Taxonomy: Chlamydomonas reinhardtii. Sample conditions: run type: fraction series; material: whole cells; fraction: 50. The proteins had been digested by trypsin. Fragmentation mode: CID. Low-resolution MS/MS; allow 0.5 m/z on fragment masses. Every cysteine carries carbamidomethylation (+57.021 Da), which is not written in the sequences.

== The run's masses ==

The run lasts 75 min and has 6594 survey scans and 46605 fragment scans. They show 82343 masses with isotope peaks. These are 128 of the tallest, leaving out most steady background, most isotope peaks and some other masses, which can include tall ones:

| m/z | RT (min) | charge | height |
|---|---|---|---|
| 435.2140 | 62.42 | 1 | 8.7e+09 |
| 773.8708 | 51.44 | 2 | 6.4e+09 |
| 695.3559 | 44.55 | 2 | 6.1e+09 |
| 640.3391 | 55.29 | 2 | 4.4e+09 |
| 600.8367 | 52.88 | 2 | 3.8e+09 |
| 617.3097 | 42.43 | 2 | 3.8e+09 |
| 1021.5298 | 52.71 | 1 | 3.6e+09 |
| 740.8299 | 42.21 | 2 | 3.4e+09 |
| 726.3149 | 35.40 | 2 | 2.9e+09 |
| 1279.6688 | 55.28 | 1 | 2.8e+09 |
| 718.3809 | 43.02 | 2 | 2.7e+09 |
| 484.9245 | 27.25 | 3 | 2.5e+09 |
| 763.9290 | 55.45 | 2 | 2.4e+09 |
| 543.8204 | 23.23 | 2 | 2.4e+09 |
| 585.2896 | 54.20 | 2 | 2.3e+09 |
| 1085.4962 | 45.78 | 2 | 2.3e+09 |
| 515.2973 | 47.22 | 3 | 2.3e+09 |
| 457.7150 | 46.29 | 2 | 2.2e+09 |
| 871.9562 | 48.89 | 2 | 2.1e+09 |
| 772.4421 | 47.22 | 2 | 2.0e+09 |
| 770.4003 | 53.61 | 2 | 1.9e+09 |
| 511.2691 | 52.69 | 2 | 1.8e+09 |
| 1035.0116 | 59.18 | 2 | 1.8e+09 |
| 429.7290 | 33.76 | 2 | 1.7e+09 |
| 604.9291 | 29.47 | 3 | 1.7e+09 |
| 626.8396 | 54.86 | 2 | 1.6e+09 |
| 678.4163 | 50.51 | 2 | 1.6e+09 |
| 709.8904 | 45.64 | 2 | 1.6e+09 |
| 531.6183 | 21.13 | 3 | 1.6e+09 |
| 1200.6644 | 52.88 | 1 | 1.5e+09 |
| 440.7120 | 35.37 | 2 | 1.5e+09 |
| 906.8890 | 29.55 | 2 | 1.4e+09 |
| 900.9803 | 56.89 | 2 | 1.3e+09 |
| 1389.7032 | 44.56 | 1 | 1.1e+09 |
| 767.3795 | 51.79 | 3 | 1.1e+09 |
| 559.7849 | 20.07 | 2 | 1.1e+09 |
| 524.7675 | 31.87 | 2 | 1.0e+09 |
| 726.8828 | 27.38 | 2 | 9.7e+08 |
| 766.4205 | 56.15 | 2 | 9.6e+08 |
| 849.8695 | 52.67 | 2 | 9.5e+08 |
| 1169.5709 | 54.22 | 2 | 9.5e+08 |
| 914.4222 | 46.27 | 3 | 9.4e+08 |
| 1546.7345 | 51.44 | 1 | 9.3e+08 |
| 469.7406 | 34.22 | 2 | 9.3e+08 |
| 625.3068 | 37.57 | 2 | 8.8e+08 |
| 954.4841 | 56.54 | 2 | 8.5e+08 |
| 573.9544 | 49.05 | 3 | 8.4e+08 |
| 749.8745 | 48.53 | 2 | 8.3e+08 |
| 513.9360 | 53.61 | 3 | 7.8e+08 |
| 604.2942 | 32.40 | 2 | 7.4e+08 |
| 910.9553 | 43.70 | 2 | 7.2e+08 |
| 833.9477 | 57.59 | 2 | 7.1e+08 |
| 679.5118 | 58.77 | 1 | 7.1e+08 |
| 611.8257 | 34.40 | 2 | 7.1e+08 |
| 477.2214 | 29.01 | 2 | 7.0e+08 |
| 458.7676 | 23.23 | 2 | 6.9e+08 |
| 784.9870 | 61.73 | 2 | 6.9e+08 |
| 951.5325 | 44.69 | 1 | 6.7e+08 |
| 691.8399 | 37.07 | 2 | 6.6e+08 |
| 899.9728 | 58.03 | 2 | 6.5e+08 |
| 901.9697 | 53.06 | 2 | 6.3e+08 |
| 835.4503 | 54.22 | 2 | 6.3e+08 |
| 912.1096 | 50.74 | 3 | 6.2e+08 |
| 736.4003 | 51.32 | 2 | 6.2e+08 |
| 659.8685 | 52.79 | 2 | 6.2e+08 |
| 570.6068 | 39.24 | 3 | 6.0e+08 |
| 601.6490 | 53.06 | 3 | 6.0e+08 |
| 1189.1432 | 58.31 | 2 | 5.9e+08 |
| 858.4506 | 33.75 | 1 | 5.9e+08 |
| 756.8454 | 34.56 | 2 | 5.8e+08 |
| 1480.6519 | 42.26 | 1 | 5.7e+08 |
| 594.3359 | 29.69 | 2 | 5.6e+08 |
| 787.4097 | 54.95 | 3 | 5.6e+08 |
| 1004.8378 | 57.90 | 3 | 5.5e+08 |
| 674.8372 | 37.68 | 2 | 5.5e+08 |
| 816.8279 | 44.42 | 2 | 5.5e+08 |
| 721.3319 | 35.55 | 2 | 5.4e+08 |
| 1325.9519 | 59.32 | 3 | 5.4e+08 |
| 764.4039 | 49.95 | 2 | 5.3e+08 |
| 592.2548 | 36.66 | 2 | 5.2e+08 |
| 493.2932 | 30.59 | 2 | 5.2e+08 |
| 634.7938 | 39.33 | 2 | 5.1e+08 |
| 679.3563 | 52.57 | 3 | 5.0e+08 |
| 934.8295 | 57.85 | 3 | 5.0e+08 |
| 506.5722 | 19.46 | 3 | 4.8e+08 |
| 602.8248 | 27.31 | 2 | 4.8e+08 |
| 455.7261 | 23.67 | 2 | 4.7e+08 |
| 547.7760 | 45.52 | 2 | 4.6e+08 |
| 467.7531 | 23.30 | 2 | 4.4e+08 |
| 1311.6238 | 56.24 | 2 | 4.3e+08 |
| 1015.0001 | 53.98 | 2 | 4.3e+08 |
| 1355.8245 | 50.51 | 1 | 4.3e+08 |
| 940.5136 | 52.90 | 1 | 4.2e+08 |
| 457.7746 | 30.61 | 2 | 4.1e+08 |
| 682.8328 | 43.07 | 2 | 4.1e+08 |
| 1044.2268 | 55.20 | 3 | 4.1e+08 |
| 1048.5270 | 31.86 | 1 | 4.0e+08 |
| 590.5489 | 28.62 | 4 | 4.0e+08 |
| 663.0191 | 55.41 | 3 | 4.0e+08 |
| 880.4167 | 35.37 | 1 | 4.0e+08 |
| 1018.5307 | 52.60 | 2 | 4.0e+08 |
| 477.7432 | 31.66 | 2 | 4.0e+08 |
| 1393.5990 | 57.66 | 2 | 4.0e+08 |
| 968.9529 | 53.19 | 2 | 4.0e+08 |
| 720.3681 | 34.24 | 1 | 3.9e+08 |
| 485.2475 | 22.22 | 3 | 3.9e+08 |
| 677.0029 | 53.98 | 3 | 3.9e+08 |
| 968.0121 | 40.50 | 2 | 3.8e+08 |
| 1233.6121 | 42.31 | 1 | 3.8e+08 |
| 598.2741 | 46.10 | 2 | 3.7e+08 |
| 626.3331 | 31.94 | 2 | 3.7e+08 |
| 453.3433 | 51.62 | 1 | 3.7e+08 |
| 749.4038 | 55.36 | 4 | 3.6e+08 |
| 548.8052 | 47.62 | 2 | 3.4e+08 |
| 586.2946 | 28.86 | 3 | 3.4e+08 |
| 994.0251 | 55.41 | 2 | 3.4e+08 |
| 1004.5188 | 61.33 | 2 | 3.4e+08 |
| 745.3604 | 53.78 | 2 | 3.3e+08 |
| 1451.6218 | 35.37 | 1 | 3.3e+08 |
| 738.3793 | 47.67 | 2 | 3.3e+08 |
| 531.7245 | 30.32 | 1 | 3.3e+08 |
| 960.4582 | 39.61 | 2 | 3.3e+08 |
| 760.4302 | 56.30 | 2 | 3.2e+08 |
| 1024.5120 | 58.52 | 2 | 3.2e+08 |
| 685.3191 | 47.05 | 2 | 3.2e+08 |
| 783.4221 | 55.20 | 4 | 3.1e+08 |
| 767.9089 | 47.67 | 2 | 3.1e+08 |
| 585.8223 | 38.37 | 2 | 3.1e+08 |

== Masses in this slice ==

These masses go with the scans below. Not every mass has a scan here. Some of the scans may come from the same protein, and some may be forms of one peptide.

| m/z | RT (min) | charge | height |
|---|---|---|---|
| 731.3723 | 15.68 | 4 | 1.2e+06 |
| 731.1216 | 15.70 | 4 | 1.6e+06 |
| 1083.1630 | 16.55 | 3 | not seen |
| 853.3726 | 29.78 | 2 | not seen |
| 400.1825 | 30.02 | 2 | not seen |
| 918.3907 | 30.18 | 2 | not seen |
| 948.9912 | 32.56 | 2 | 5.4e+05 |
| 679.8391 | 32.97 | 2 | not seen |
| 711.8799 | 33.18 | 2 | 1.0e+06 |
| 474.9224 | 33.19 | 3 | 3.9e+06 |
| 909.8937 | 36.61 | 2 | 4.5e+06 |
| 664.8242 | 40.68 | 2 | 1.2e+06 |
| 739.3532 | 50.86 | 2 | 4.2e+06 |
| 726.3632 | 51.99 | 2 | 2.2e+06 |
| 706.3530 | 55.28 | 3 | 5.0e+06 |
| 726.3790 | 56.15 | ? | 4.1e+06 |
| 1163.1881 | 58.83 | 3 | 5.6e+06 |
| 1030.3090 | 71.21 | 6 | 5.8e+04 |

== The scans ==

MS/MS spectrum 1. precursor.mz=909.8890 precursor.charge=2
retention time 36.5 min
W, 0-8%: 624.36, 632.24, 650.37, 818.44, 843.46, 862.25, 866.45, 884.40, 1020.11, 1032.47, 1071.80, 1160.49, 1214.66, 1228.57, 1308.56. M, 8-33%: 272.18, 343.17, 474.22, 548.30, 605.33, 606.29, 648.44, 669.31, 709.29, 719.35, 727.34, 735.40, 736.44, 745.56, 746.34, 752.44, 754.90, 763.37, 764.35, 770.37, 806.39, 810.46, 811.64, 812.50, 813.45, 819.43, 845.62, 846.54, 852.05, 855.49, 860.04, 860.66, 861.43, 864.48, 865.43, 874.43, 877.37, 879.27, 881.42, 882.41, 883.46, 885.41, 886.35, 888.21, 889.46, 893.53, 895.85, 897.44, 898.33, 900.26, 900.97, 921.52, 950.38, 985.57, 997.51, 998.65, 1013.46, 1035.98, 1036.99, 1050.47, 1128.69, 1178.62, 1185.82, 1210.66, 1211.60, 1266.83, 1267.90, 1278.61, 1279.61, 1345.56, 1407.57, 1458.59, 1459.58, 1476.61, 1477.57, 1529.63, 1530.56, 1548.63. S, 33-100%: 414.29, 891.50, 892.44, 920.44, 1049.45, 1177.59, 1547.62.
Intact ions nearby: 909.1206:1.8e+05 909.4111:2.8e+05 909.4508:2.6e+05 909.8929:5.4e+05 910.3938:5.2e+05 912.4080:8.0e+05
Assignment: YFTETQENSNMMAPR, confident, 99%
Source protein: Serine/threonine-protein phosphatase (CHLRE_06g308350v5, A8IMP0)
Fragment annotation:
* 272.18 = y2
* 343.17 = y3
* 474.22 = y4
* 605.33 = y5
* 719.35 = y6
* 806.39 = y7
* 920.44 = y8
* 1049.45 = y9
* 1177.59 = y10
* 1278.61 = y11
* 1407.57 = y12
* 754.90 = y13(2+)
* 770.37 = b6
* 1013.46 = b8
* 1214.66 = b10
* 1345.56 = b11
* 1476.61 = b12
* 1547.62 = b13
* 1032.47 = y9-NH3
* 1160.49 = y10-NH3
* 624.36 = b5-H2O
* 752.44 = b6-H2O
* 881.42 = b7-H2O
* 1458.59 = b12-H2O
* 1459.58 = b12-NH3
* 1529.63 = b13-H2O
* 1530.56 = b13-NH3
* 900.97 = precursor-H2O(2+)
* 921.52 = y8 isotope
* 1050.47 = y9 isotope
* 1178.62 = y10 isotope
* 1279.61 = y11 isotope
* 1477.57 = b12 isotope
* 1548.63 = b13 isotope

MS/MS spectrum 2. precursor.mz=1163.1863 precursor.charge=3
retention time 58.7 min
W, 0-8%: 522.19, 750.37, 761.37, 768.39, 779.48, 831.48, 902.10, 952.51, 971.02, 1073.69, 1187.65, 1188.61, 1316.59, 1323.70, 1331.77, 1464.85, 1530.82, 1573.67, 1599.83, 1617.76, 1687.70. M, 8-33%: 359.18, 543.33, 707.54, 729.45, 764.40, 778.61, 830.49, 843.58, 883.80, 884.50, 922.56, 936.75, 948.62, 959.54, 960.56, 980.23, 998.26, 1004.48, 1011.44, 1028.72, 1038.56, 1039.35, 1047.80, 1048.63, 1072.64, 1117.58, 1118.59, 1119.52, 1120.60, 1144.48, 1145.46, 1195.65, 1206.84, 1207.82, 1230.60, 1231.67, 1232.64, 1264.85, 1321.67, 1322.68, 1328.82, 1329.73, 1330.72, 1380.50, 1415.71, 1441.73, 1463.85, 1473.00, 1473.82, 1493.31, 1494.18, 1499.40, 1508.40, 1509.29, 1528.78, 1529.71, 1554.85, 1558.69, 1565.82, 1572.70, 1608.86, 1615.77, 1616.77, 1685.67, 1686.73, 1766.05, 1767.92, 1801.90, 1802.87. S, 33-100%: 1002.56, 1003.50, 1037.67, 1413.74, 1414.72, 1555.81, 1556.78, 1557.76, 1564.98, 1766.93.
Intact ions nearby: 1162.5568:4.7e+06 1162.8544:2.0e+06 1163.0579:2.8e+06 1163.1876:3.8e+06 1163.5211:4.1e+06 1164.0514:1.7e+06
Assignment: VCEIPHEGPFCDLMWSDPEDIETWAISPR isolated at M+1, confident, 99%
Source protein: Serine/threonine-protein phosphatase (CHLRE_06g308350v5, A8IMP0)
Fragment annotation:
* 359.18 = y3
* 543.33 = y5
* 729.45 = y6
* 830.49 = y7
* 959.54 = y8
* 1072.64 = y9
* 1187.65 = y10
* 1316.59 = y11
* 1413.74 = y12
* 707.54 = y12(2+)
* 1528.78 = y13
* 1615.77 = y14
* 1801.90 = y15
* 1493.31 = y25(2+)
* 922.56 = b8
* 1441.73 = b12
* 1554.85 = b13
* 1685.67 = b14
* 843.58 = b14(2+)
* 936.75 = b15(2+)
* 980.23 = b16(2+)
* 1037.67 = b17(2+)
* 1264.85 = b21(2+)
* 1508.40 = b25(2+)
* 1564.98 = b26(2+)
* 971.02 = b16-H2O(2+)
* 1463.85 = b24-H2O(2+)
* 1499.40 = b25-H2O(2+)
* 1555.81 = b26-H2O(2+)
* 831.48 = y7 isotope
* 960.56 = y8 isotope
* 1073.69 = y9 isotope
* 1414.72 = y12 isotope
* 1529.71 = y13 isotope
* 1616.77 = y14 isotope
* 1686.73 = b14 isotope
* 1802.87 = y15 isotope

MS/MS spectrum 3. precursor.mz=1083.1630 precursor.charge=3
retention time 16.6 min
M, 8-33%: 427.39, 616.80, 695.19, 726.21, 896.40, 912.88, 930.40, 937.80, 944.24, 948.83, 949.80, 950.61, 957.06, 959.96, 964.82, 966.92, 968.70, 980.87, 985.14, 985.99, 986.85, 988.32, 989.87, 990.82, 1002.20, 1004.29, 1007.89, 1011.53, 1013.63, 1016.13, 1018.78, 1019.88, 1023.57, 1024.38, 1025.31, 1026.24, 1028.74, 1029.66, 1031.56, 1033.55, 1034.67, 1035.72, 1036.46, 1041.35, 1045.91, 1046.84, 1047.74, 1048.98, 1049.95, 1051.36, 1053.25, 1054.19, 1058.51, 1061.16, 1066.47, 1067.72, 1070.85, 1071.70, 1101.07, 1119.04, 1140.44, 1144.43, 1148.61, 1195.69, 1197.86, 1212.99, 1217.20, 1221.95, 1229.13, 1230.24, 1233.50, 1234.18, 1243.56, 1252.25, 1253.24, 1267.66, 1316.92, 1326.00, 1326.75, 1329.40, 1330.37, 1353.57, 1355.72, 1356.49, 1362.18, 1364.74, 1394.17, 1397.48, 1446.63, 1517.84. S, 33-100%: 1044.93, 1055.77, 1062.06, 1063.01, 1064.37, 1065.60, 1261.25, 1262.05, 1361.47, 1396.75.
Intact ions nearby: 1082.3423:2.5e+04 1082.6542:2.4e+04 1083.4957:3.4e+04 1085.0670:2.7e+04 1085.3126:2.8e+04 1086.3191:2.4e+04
Assignment: AAAAAVAAEPHSTSTSTGSSTSAN(deam)GAHASSM(ox)ASAGR, fairly confident, 90%
Source protein: Thioredoxin domain-containing protein (CHLRE_02g142351v5, A0A2K3E434)
Fragment annotation:
* 695.19 = y7
* 1233.50 = y13
* 912.88 = y20(2+)
* 1101.07 = y24(2+)
* 1144.43 = y25(2+)
* 1212.99 = y26(2+)
* 1261.25 = y27(2+)
* 1326.00 = y28(2+)
* 1361.47 = y29(2+)
* 1446.63 = y31(2+)
* 1517.84 = y33(2+)
* 1148.61 = b13
* 1007.89 = b23(2+)
* 1394.17 = b31(2+)

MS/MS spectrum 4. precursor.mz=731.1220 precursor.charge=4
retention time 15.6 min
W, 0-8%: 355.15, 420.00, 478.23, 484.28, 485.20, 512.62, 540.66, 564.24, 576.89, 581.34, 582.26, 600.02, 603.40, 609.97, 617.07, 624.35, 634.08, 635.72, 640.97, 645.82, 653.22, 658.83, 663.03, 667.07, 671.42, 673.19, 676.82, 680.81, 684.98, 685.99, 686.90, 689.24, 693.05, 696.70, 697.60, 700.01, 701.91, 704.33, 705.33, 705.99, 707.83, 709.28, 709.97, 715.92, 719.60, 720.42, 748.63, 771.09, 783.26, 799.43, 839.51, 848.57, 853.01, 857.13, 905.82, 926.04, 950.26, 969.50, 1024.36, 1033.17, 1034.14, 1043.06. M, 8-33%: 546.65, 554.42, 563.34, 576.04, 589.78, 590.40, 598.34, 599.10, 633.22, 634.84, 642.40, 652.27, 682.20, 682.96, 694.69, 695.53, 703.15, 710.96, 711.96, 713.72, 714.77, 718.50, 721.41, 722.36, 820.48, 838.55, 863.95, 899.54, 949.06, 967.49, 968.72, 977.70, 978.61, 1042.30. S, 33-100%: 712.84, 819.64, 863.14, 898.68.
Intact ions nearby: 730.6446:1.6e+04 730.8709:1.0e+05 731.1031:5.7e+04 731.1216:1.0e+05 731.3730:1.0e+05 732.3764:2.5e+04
Assignment: RPGAGAAAGEEGTASPGGTTPSRPRPGASTAK isolated at M+1, confident, 99%
Source protein: Iar1 InvA related Kinesin (iar1, Q7X931)
Fragment annotation:
* 819.64 = y17(2+)
* 863.14 = y18(2+)
* 898.68 = y19(2+)
* 949.06 = y20(2+)
* 977.70 = y21(2+)
* 1042.30 = y22(2+)
* 581.34 = b7
* 709.28 = b9
* 838.55 = b10
* 967.49 = b11
* 599.10 = b14(2+)
* 642.40 = b15(2+)
* 563.34 = b7-H2O or b13(2+)
* 652.27 = b8 or y21(3+)
* 839.51 = b10 isotope

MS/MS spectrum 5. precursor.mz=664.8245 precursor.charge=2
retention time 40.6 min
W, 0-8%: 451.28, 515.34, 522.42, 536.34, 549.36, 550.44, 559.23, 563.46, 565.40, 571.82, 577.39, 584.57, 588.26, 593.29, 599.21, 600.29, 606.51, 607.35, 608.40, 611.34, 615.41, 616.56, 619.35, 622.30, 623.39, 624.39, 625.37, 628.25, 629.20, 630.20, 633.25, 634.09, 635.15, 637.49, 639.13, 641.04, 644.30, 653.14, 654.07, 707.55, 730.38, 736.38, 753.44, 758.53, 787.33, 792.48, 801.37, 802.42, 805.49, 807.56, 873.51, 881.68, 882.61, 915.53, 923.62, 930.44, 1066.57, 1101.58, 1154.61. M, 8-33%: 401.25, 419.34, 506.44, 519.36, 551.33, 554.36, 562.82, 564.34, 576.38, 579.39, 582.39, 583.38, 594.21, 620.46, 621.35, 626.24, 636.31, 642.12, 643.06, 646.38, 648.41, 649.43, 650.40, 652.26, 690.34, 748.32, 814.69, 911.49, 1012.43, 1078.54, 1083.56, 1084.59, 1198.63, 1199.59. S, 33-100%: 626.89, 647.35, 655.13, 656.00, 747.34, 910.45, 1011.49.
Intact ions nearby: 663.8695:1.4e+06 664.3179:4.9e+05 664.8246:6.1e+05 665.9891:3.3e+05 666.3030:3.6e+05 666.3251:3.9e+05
Assignment: FGITYGNGCLAR, confident, 99%
Source protein: Kazal-like domain-containing protein (CHLRE_17g731800v5, A0A2K3CR10)
Fragment annotation:
* 519.36 = y4
* 576.38 = y5
* 690.34 = y6
* 747.34 = y7
* 910.45 = y8
* 1011.49 = y9
* 506.44 = y9(2+)
* 562.82 = y10(2+)
* 419.34 = b4
* 582.39 = b5
* 753.44 = b7
* 1083.56 = b10
* 1154.61 = b11
* 730.38 = y7-NH3
* 401.25 = b4-H2O
* 564.34 = b5-H2O
* 736.38 = b7-NH3
* 792.48 = b8-H2O
* 1066.57 = b10-NH3
* 554.36 = a5
* 611.34 = a6
* 565.40 = b5-H2O isotope
* 577.39 = y5 isotope
* 748.32 = y7 isotope
* 911.49 = y8 isotope
* 1012.43 = y9 isotope
* 1084.59 = b10 isotope

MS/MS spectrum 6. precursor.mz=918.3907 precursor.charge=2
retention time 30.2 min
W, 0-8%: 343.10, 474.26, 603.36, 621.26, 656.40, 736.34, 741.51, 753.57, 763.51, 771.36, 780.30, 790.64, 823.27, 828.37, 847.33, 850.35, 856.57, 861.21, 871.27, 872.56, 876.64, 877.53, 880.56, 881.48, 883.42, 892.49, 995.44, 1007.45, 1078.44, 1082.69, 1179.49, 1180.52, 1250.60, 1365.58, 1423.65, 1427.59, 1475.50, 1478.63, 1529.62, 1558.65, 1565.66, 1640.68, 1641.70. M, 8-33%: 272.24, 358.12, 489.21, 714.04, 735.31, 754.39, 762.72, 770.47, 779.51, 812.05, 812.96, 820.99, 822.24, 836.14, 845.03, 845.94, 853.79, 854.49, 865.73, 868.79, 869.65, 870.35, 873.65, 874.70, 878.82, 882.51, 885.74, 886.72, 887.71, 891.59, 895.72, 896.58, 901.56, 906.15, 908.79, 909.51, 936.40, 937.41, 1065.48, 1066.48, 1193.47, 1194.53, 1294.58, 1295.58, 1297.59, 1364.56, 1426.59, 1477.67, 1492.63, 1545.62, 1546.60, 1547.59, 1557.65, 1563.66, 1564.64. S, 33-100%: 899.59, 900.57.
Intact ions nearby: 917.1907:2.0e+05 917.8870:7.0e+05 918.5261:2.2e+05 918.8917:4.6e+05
Assignment: YFTETQENSNM(ox)MAPR isolated at M+1, fairly confident, 90%; or YFTETQENSNMM(ox)APR isolated at M+1, doubtful, 5%
Positional isomers that this scan does not fully resolve.
Source protein: Serine/threonine-protein phosphatase (CHLRE_06g308350v5, A8IMP0)
Fragment annotation (first sequence):
* 272.24 = y2
* 343.10 = y3
* 474.26 = y4
* 621.26 = y5
* 735.31 = y6
* 822.24 = y7
* 936.40 = y8
* 1065.48 = y9
* 1193.47 = y10
* 1294.58 = y11
* 1423.65 = y12
* 770.47 = b6
* 899.59 = b7
* 1492.63 = b12
* 1563.66 = b13
* 603.36 = y5-H2O
* 881.48 = b7-H2O
* 995.44 = b8-H2O
* 1475.50 = b12-NH3
* 1545.62 = b13-H2O
* 1546.60 = b13-NH3
* 908.79 = precursor-H2O(2+)
* 771.36 = b6 isotope
* 823.27 = y7 isotope
* 937.41 = y8 isotope
* 1066.48 = y9 isotope
* 1194.53 = y10 isotope
* 1295.58 = y11 isotope
* 1547.59 = b13-NH3 isotope
* 1564.64 = b13 isotope

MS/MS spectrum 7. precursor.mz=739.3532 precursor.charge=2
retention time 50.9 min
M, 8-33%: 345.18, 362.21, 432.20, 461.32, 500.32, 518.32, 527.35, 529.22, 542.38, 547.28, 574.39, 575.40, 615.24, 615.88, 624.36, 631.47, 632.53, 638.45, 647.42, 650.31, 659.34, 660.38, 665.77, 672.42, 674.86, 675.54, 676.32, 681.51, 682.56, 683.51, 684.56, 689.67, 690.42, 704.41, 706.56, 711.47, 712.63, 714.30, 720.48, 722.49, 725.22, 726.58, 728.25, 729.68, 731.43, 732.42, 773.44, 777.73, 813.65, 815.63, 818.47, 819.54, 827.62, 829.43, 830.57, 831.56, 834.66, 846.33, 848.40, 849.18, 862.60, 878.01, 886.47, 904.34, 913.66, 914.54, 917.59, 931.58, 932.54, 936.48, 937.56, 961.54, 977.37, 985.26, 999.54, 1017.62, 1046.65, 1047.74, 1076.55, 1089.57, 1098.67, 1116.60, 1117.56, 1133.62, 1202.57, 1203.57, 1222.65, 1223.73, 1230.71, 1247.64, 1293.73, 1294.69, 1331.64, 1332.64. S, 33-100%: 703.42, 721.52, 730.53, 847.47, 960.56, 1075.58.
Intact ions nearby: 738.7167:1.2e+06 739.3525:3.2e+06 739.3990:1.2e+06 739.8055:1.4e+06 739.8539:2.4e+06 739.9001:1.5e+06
Assignment: (ac)-GMNSDLDKWIEK, confident, 99%
Source protein: Serine/threonine-protein phosphatase (CHLRE_06g308350v5, A8IMP0)
Fragment annotation:
* 575.40 = y4
* 703.42 = y5
* 818.47 = y6
* 931.58 = y7
* 1046.65 = y8
* 1133.62 = y9
* 1247.64 = y10
* 624.36 = y10(2+)
* 345.18 = b3
* 432.20 = b4
* 547.28 = b5
* 1089.57 = b9
* 1202.57 = b10
* 1331.64 = b11
* 1116.60 = y9-NH3
* 529.22 = b5-H2O
* 730.53 = precursor-H2O(2+)
* 704.41 = y5 isotope
* 932.54 = y7 isotope
* 1047.74 = y8 isotope
* 1117.56 = y9-NH3 isotope
* 1203.57 = b10 isotope
* 1332.64 = b11 isotope

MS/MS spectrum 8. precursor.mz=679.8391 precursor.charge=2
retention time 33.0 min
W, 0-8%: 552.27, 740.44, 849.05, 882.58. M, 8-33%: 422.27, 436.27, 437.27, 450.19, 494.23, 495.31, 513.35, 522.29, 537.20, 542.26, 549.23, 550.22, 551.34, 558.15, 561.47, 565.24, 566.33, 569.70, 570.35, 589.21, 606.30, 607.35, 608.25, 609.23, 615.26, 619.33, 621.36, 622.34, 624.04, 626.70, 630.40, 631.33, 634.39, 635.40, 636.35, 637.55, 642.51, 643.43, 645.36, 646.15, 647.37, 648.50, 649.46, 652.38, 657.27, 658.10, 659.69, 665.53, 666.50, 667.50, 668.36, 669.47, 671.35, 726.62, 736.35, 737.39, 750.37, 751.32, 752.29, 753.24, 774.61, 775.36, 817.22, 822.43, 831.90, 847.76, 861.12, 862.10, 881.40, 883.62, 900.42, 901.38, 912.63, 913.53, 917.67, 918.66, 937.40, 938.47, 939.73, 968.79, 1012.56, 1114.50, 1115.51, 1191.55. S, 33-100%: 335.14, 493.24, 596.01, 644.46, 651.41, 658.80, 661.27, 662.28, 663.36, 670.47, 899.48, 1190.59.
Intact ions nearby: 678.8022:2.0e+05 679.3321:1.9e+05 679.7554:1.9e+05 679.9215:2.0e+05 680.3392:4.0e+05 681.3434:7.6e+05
Assignment: APPGVDAAAYEAAR, confident, 99%
Source protein: Thioredoxin domain-containing protein (CHLRE_02g142351v5, A0A2K3E434)
Fragment annotation:
* 609.23 = y5
* 751.32 = y7
* 822.43 = y8
* 937.40 = y9
* 1190.59 = y12
* 596.01 = y12(2+)
* 644.46 = y13(2+)
* 422.27 = b5
* 537.20 = b6
* 608.25 = b7
* 750.37 = b9
* 661.27 = b8-H2O
* 670.47 = precursor-H2O(2+)
* 938.47 = y9 isotope
* 1191.55 = y12 isotope

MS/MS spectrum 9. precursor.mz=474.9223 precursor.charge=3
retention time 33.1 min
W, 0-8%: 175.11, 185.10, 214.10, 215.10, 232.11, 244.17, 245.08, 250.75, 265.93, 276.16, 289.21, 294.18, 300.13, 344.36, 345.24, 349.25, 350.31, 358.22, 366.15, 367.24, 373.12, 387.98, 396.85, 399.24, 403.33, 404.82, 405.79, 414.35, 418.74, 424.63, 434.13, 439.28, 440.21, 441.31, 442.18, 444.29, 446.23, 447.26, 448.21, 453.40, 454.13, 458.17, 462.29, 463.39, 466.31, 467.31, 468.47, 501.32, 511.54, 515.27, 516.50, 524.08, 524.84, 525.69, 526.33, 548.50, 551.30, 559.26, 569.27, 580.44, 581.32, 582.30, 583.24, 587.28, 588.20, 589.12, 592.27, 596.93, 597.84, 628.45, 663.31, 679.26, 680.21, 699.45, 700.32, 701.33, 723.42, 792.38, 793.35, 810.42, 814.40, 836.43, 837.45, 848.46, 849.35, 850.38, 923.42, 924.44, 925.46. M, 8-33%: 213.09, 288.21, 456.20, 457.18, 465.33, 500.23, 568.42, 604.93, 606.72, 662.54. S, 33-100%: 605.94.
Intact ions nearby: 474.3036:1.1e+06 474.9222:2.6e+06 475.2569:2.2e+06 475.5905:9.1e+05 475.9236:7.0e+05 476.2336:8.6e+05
Assignment: VLCVHGGLSPDIR, confident, 99%
Source protein: Serine/threonine-protein phosphatase (CHLRE_06g308350v5, A8IMP0)
Fragment annotation:
* 175.11 = y1
* 288.21 = y2
* 500.23 = y4
* 587.28 = y5
* 605.94 = y11(2+)
* 662.54 = y12(2+)
* 213.09 = b2
* 373.12 = b3
* 836.43 = b8
* 418.74 = b8(2+)
* 923.42 = b9
* 462.29 = b9(2+)
* 568.42 = b11(2+)
* 185.10 = a2
* 501.32 = y4 isotope
* 588.20 = y5 isotope
* 837.45 = b8 isotope
* 924.44 = b9 isotope

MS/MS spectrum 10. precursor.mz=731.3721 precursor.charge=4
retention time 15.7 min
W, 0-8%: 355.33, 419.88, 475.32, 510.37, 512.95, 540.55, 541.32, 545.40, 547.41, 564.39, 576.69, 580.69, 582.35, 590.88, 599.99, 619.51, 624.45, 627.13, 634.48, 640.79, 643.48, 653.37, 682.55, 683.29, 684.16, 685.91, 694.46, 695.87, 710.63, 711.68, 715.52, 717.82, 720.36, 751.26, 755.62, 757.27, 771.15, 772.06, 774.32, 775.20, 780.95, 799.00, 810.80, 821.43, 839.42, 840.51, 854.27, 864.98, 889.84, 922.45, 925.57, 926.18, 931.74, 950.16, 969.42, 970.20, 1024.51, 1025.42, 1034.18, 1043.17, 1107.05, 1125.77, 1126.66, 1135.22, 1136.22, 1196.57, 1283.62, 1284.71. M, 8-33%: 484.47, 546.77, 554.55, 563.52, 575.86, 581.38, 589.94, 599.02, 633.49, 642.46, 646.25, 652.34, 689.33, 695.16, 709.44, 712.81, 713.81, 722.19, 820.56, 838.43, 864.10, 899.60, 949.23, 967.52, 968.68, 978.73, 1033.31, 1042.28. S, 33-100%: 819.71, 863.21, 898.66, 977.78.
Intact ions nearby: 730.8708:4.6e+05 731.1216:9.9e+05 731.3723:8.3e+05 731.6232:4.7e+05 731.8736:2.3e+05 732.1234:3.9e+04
Assignment: RPGAGAAAGEEGTASPGGTTPSRPRPGASTAK isolated at M+2, confident, 99%
Source protein: Iar1 InvA related Kinesin (iar1, Q7X931)
Fragment annotation:
* 771.15 = y16(2+)
* 819.71 = y17(2+)
* 546.77 = y17(3+)
* 863.21 = y18(2+)
* 575.86 = y18(3+)
* 898.66 = y19(2+)
* 949.23 = y20(2+)
* 977.78 = y21(2+)
* 1042.28 = y22(2+)
* 695.16 = y22(3+)
* 510.37 = b6
* 581.38 = b7
* 652.34 = b8
* 709.44 = b9
* 838.43 = b10
* 967.52 = b11
* 484.47 = b11(2+)
* 1024.51 = b12
* 563.52 = b13(2+)
* 1196.57 = b14
* 599.02 = b14(2+)
* 1283.62 = b15
* 642.46 = b15(2+)
* 968.68 = y21-H2O(2+)
* 582.35 = b7 isotope
* 653.37 = b8 isotope
* 839.42 = b10 isotope
* 1025.42 = b12 isotope
* 1284.71 = b15 isotope

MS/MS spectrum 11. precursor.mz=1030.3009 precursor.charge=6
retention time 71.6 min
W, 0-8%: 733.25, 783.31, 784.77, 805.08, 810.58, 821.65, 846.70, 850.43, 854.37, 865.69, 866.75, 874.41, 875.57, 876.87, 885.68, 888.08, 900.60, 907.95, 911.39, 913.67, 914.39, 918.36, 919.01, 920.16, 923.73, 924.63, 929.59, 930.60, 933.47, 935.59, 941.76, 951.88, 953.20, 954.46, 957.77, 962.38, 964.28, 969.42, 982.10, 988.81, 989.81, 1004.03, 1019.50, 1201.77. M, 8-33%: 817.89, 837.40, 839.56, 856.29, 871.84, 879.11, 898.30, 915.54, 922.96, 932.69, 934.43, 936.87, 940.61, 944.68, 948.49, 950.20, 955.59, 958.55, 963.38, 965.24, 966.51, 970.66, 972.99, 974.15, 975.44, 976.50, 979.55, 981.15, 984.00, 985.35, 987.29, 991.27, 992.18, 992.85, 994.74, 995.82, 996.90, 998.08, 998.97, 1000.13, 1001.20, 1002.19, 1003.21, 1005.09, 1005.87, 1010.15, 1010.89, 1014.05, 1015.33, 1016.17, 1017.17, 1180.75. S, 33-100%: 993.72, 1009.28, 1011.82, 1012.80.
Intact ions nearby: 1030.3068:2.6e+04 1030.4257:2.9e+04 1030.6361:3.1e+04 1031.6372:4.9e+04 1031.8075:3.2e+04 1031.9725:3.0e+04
Assignment: unknown

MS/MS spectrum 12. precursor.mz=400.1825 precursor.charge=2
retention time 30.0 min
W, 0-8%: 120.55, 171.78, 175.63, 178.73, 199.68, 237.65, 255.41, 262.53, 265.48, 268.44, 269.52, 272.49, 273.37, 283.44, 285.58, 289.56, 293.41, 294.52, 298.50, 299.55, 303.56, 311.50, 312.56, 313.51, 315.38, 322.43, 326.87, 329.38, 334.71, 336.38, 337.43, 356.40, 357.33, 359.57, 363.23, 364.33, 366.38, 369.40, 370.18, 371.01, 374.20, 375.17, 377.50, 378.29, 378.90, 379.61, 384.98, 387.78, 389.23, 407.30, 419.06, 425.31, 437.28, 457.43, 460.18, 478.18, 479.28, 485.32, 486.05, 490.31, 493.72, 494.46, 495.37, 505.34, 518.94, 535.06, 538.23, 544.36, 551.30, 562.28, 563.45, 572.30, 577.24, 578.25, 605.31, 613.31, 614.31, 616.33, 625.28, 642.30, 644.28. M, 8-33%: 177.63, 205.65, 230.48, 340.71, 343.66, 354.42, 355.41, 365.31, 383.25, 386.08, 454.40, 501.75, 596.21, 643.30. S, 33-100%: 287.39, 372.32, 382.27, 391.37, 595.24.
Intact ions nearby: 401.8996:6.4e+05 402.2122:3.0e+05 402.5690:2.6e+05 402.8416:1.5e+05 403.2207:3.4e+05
Assignment: no peptide assigned

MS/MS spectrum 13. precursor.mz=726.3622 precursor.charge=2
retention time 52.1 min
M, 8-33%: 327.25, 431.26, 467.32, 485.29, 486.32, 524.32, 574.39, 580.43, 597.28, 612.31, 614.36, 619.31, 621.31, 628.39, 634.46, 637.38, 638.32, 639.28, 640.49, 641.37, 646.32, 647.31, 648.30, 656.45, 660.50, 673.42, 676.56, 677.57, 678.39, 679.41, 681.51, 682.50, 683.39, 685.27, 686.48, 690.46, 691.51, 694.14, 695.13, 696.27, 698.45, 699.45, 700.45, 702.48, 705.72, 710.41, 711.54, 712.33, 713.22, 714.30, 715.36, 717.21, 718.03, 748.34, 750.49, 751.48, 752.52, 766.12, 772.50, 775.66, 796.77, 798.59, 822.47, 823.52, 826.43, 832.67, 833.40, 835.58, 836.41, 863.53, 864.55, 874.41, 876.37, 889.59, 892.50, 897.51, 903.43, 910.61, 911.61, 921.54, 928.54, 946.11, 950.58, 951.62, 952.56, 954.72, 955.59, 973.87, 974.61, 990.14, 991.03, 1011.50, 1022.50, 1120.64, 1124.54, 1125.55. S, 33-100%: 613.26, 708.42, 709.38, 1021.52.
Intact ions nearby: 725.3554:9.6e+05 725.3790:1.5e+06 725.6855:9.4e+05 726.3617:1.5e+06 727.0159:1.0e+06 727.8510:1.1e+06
Assignment: CGNVASILIFDDK, confident, 99%
Source protein: Serine/threonine-protein phosphatase (CHLRE_06g308350v5, A8IMP0)
Fragment annotation:
* 524.32 = y4
* 637.38 = y5
* 750.49 = y6
* 863.53 = y7
* 950.58 = y8
* 1021.52 = y9
* 1120.64 = y10
* 431.26 = b4
* 928.54 = b9
* 485.29 = b5-NH3
* 1022.50 = y9 isotope

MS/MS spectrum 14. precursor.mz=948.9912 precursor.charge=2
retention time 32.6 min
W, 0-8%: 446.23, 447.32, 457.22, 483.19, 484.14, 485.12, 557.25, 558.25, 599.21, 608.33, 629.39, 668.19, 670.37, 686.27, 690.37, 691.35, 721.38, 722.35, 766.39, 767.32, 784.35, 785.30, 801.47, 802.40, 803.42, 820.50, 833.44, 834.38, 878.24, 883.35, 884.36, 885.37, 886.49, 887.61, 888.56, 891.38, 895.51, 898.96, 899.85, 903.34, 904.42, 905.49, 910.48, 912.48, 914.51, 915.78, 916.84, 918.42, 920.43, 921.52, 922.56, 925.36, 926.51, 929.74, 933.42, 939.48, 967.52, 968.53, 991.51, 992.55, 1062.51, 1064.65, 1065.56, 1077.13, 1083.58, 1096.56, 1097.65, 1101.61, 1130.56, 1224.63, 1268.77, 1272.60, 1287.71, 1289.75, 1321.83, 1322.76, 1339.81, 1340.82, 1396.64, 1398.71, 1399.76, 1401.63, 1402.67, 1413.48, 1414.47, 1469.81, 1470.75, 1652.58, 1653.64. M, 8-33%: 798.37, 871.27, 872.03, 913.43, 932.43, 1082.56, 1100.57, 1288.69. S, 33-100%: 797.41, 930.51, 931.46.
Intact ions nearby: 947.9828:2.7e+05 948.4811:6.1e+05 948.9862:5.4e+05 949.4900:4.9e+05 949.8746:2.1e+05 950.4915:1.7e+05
Assignment: LSQVASSQEGLPAAGPASAR, confident, 99%
Source protein: Iar1 InvA related Kinesin (iar1, Q7X931)
Fragment annotation:
* 629.39 = y7
* 797.41 = y9
* 910.48 = y10
* 967.52 = y11
* 1096.56 = y12
* 1224.63 = y13
* 1398.71 = y15
* 1469.81 = y16
* 801.47 = b8
* 930.51 = b9
* 1100.57 = b11
* 1268.77 = b13
* 1339.81 = b14
* 1396.64 = b15
* 784.35 = b8-NH3
* 912.48 = b9-H2O
* 913.43 = b9-NH3
* 1082.56 = b11-H2O
* 798.37 = y9 isotope
* 914.51 = b9-NH3 isotope
* 968.53 = y11 isotope
* 1097.65 = y12 isotope
* 1101.61 = b11 isotope
* 1340.82 = b14 isotope
* 1399.76 = y15 isotope
* 1470.75 = y16 isotope

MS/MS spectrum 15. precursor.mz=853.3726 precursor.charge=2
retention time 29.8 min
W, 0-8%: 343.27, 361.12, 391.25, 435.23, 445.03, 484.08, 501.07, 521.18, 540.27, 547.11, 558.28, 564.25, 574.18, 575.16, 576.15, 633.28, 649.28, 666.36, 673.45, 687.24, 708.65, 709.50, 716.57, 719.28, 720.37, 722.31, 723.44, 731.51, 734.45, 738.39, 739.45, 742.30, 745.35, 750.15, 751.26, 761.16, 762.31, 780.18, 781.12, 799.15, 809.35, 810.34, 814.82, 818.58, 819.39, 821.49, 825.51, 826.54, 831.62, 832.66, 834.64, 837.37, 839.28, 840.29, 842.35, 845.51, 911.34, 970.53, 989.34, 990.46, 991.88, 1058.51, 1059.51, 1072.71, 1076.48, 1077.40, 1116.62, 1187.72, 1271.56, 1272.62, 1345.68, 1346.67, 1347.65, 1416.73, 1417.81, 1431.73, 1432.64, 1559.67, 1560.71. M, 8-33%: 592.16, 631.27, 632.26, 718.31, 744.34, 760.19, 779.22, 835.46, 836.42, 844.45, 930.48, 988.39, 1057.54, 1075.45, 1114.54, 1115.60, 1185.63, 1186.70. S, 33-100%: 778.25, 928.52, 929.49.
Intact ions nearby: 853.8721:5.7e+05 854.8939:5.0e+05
Assignment: CEACAGEPLSPVCGAK, confident, 99%
Source protein: Kazal-like domain-containing protein (CHLRE_17g731800v5, A0A2K3CR10)
Fragment annotation:
* 435.23 = y4
* 631.27 = y6
* 718.31 = y7
* 928.52 = y9
* 1057.54 = y10
* 1114.54 = y11
* 1185.63 = y12
* 1345.68 = y13
* 673.45 = y13(2+)
* 1416.73 = y14
* 361.12 = b3
* 521.18 = b4
* 592.16 = b5
* 649.28 = b6
* 778.25 = b7
* 988.39 = b9
* 1075.45 = b10
* 1271.56 = b12
* 1559.67 = b15
* 574.18 = b5-H2O
* 760.19 = b7-H2O
* 564.25 = a5
* 844.45 = precursor-H2O(2+)
* 632.26 = y6 isotope
* 719.28 = y7 isotope
* 761.16 = b7-H2O isotope
* 779.22 = b7 isotope
* 929.49 = y9 isotope
* 989.34 = b9 isotope
* 1058.51 = y10 isotope
* 1076.48 = b10 isotope
* 1115.60 = y11 isotope
* 1186.70 = y12 isotope
* 1272.62 = b12 isotope
* 1346.67 = y13 isotope
* 1417.81 = y14 isotope
* 1560.71 = b15 isotope

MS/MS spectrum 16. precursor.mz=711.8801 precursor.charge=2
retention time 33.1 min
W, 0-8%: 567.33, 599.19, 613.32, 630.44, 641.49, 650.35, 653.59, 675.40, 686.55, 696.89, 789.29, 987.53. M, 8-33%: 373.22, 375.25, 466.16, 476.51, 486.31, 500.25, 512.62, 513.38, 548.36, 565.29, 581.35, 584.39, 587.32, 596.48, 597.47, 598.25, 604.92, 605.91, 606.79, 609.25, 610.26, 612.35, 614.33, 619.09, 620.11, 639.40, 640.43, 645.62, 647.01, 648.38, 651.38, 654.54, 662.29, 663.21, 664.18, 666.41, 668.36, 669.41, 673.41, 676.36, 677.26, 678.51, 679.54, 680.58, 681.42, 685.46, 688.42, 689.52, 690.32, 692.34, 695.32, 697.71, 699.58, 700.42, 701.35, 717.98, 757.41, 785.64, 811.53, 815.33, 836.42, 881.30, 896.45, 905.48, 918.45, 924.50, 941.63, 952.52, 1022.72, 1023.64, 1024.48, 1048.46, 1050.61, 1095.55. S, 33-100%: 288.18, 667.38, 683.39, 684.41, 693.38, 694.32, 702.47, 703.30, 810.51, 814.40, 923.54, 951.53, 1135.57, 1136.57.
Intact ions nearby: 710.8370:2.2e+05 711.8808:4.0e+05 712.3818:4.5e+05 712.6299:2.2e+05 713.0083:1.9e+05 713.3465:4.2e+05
The same neutral mass as scan 9, in a different charge state and at about the same time. The peaks in common include scan 9's b3, b8, b9, y2, y4, y5 and y11(2+).
Assignment: VLCVHGGLSPDIR, confident, 99%
Source protein: Serine/threonine-protein phosphatase (CHLRE_06g308350v5, A8IMP0)
Fragment annotation:
* 288.18 = y2
* 500.25 = y4
* 587.32 = y5
* 700.42 = y6
* 757.41 = y7
* 814.40 = y8
* 951.53 = y9
* 1050.61 = y10
* 605.91 = y11(2+)
* 373.22 = b3
* 609.25 = b5
* 666.41 = b6
* 836.42 = b8
* 923.54 = b9
* 1135.57 = b11
* 683.39 = y6-NH3
* 648.38 = b6-H2O
* 905.48 = b9-H2O
* 581.35 = a5
* 684.41 = y6-NH3 isotope
* 815.33 = y8 isotope
* 924.50 = b9 isotope
* 952.52 = y9 isotope
* 1136.57 = b11 isotope

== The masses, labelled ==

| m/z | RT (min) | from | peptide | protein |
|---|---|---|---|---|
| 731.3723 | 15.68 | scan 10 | RPGAGAAAGEEGTASPGGTTPSRPRPGASTAK isolated at M+2 | iar1 |
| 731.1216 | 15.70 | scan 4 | RPGAGAAAGEEGTASPGGTTPSRPRPGASTAK isolated at M+1 | iar1 |
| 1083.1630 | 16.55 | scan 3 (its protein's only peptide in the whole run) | AAAAAVAAEPHSTSTSTGSSTSAN(deam)GAHASSM(ox)ASAGR | Thioredoxin domain-containing protein (A0A2K3E434) (rests on one peptide) |
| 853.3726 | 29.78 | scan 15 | CEACAGEPLSPVCGAK | Kazal-like domain-containing protein (A0A2K3CR10) |
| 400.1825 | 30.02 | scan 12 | unlabelled | - |
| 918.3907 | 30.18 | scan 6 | YFTETQENSNM(ox)MAPR isolated at M+1 (site uncertain) | Serine/threonine-protein phosphatase (A8IMP0) |
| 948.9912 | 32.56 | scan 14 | LSQVASSQEGLPAAGPASAR | iar1 |
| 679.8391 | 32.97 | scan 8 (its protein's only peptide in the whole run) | APPGVDAAAYEAAR | Thioredoxin domain-containing protein (A0A2K3E434) (rests on one peptide) |
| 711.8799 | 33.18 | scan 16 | VLCVHGGLSPDIR | Serine/threonine-protein phosphatase (A8IMP0) |
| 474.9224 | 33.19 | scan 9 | VLCVHGGLSPDIR | Serine/threonine-protein phosphatase (A8IMP0) |
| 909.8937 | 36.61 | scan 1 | YFTETQENSNMMAPR | Serine/threonine-protein phosphatase (A8IMP0) |
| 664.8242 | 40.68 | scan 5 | FGITYGNGCLAR | Kazal-like domain-containing protein (A0A2K3CR10) |
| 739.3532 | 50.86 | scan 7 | (ac)-GMNSDLDKWIEK | Serine/threonine-protein phosphatase (A8IMP0) |
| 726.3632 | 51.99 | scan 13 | CGNVASILIFDDK | Serine/threonine-protein phosphatase (A8IMP0) |
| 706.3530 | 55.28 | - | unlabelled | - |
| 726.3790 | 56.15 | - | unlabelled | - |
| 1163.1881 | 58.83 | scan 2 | VCEIPHEGPFCDLMWSDPEDIETWAISPR isolated at M+1 | Serine/threonine-protein phosphatase (A8IMP0) |
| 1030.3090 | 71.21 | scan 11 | unlabelled | - |

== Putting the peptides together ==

- Scans 1, 2, 6, 7, 9, 13 and 16: 5 peptides of Serine/threonine-protein phosphatase (CHLRE_06g308350v5, A8IMP0). These scans cover residues 2-13, 160-172, 183-211, 267-279 and 286-300 of its 307 residues.
- Scans 3 and 8: 2 peptides of Thioredoxin domain-containing protein (CHLRE_02g142351v5, A0A2K3E434). These scans cover residues 283-318 and 340-353 of its 858 residues.
- Scans 4, 10 and 14: 2 peptides of Iar1 InvA related Kinesin (iar1, Q7X931). These scans cover residues 526-545 and 557-588 of its 1009 residues.
- Scans 5 and 15: 2 peptides of Kazal-like domain-containing protein (CHLRE_17g731800v5, A0A2K3CR10). These scans cover residues 617-644 of its 659 residues.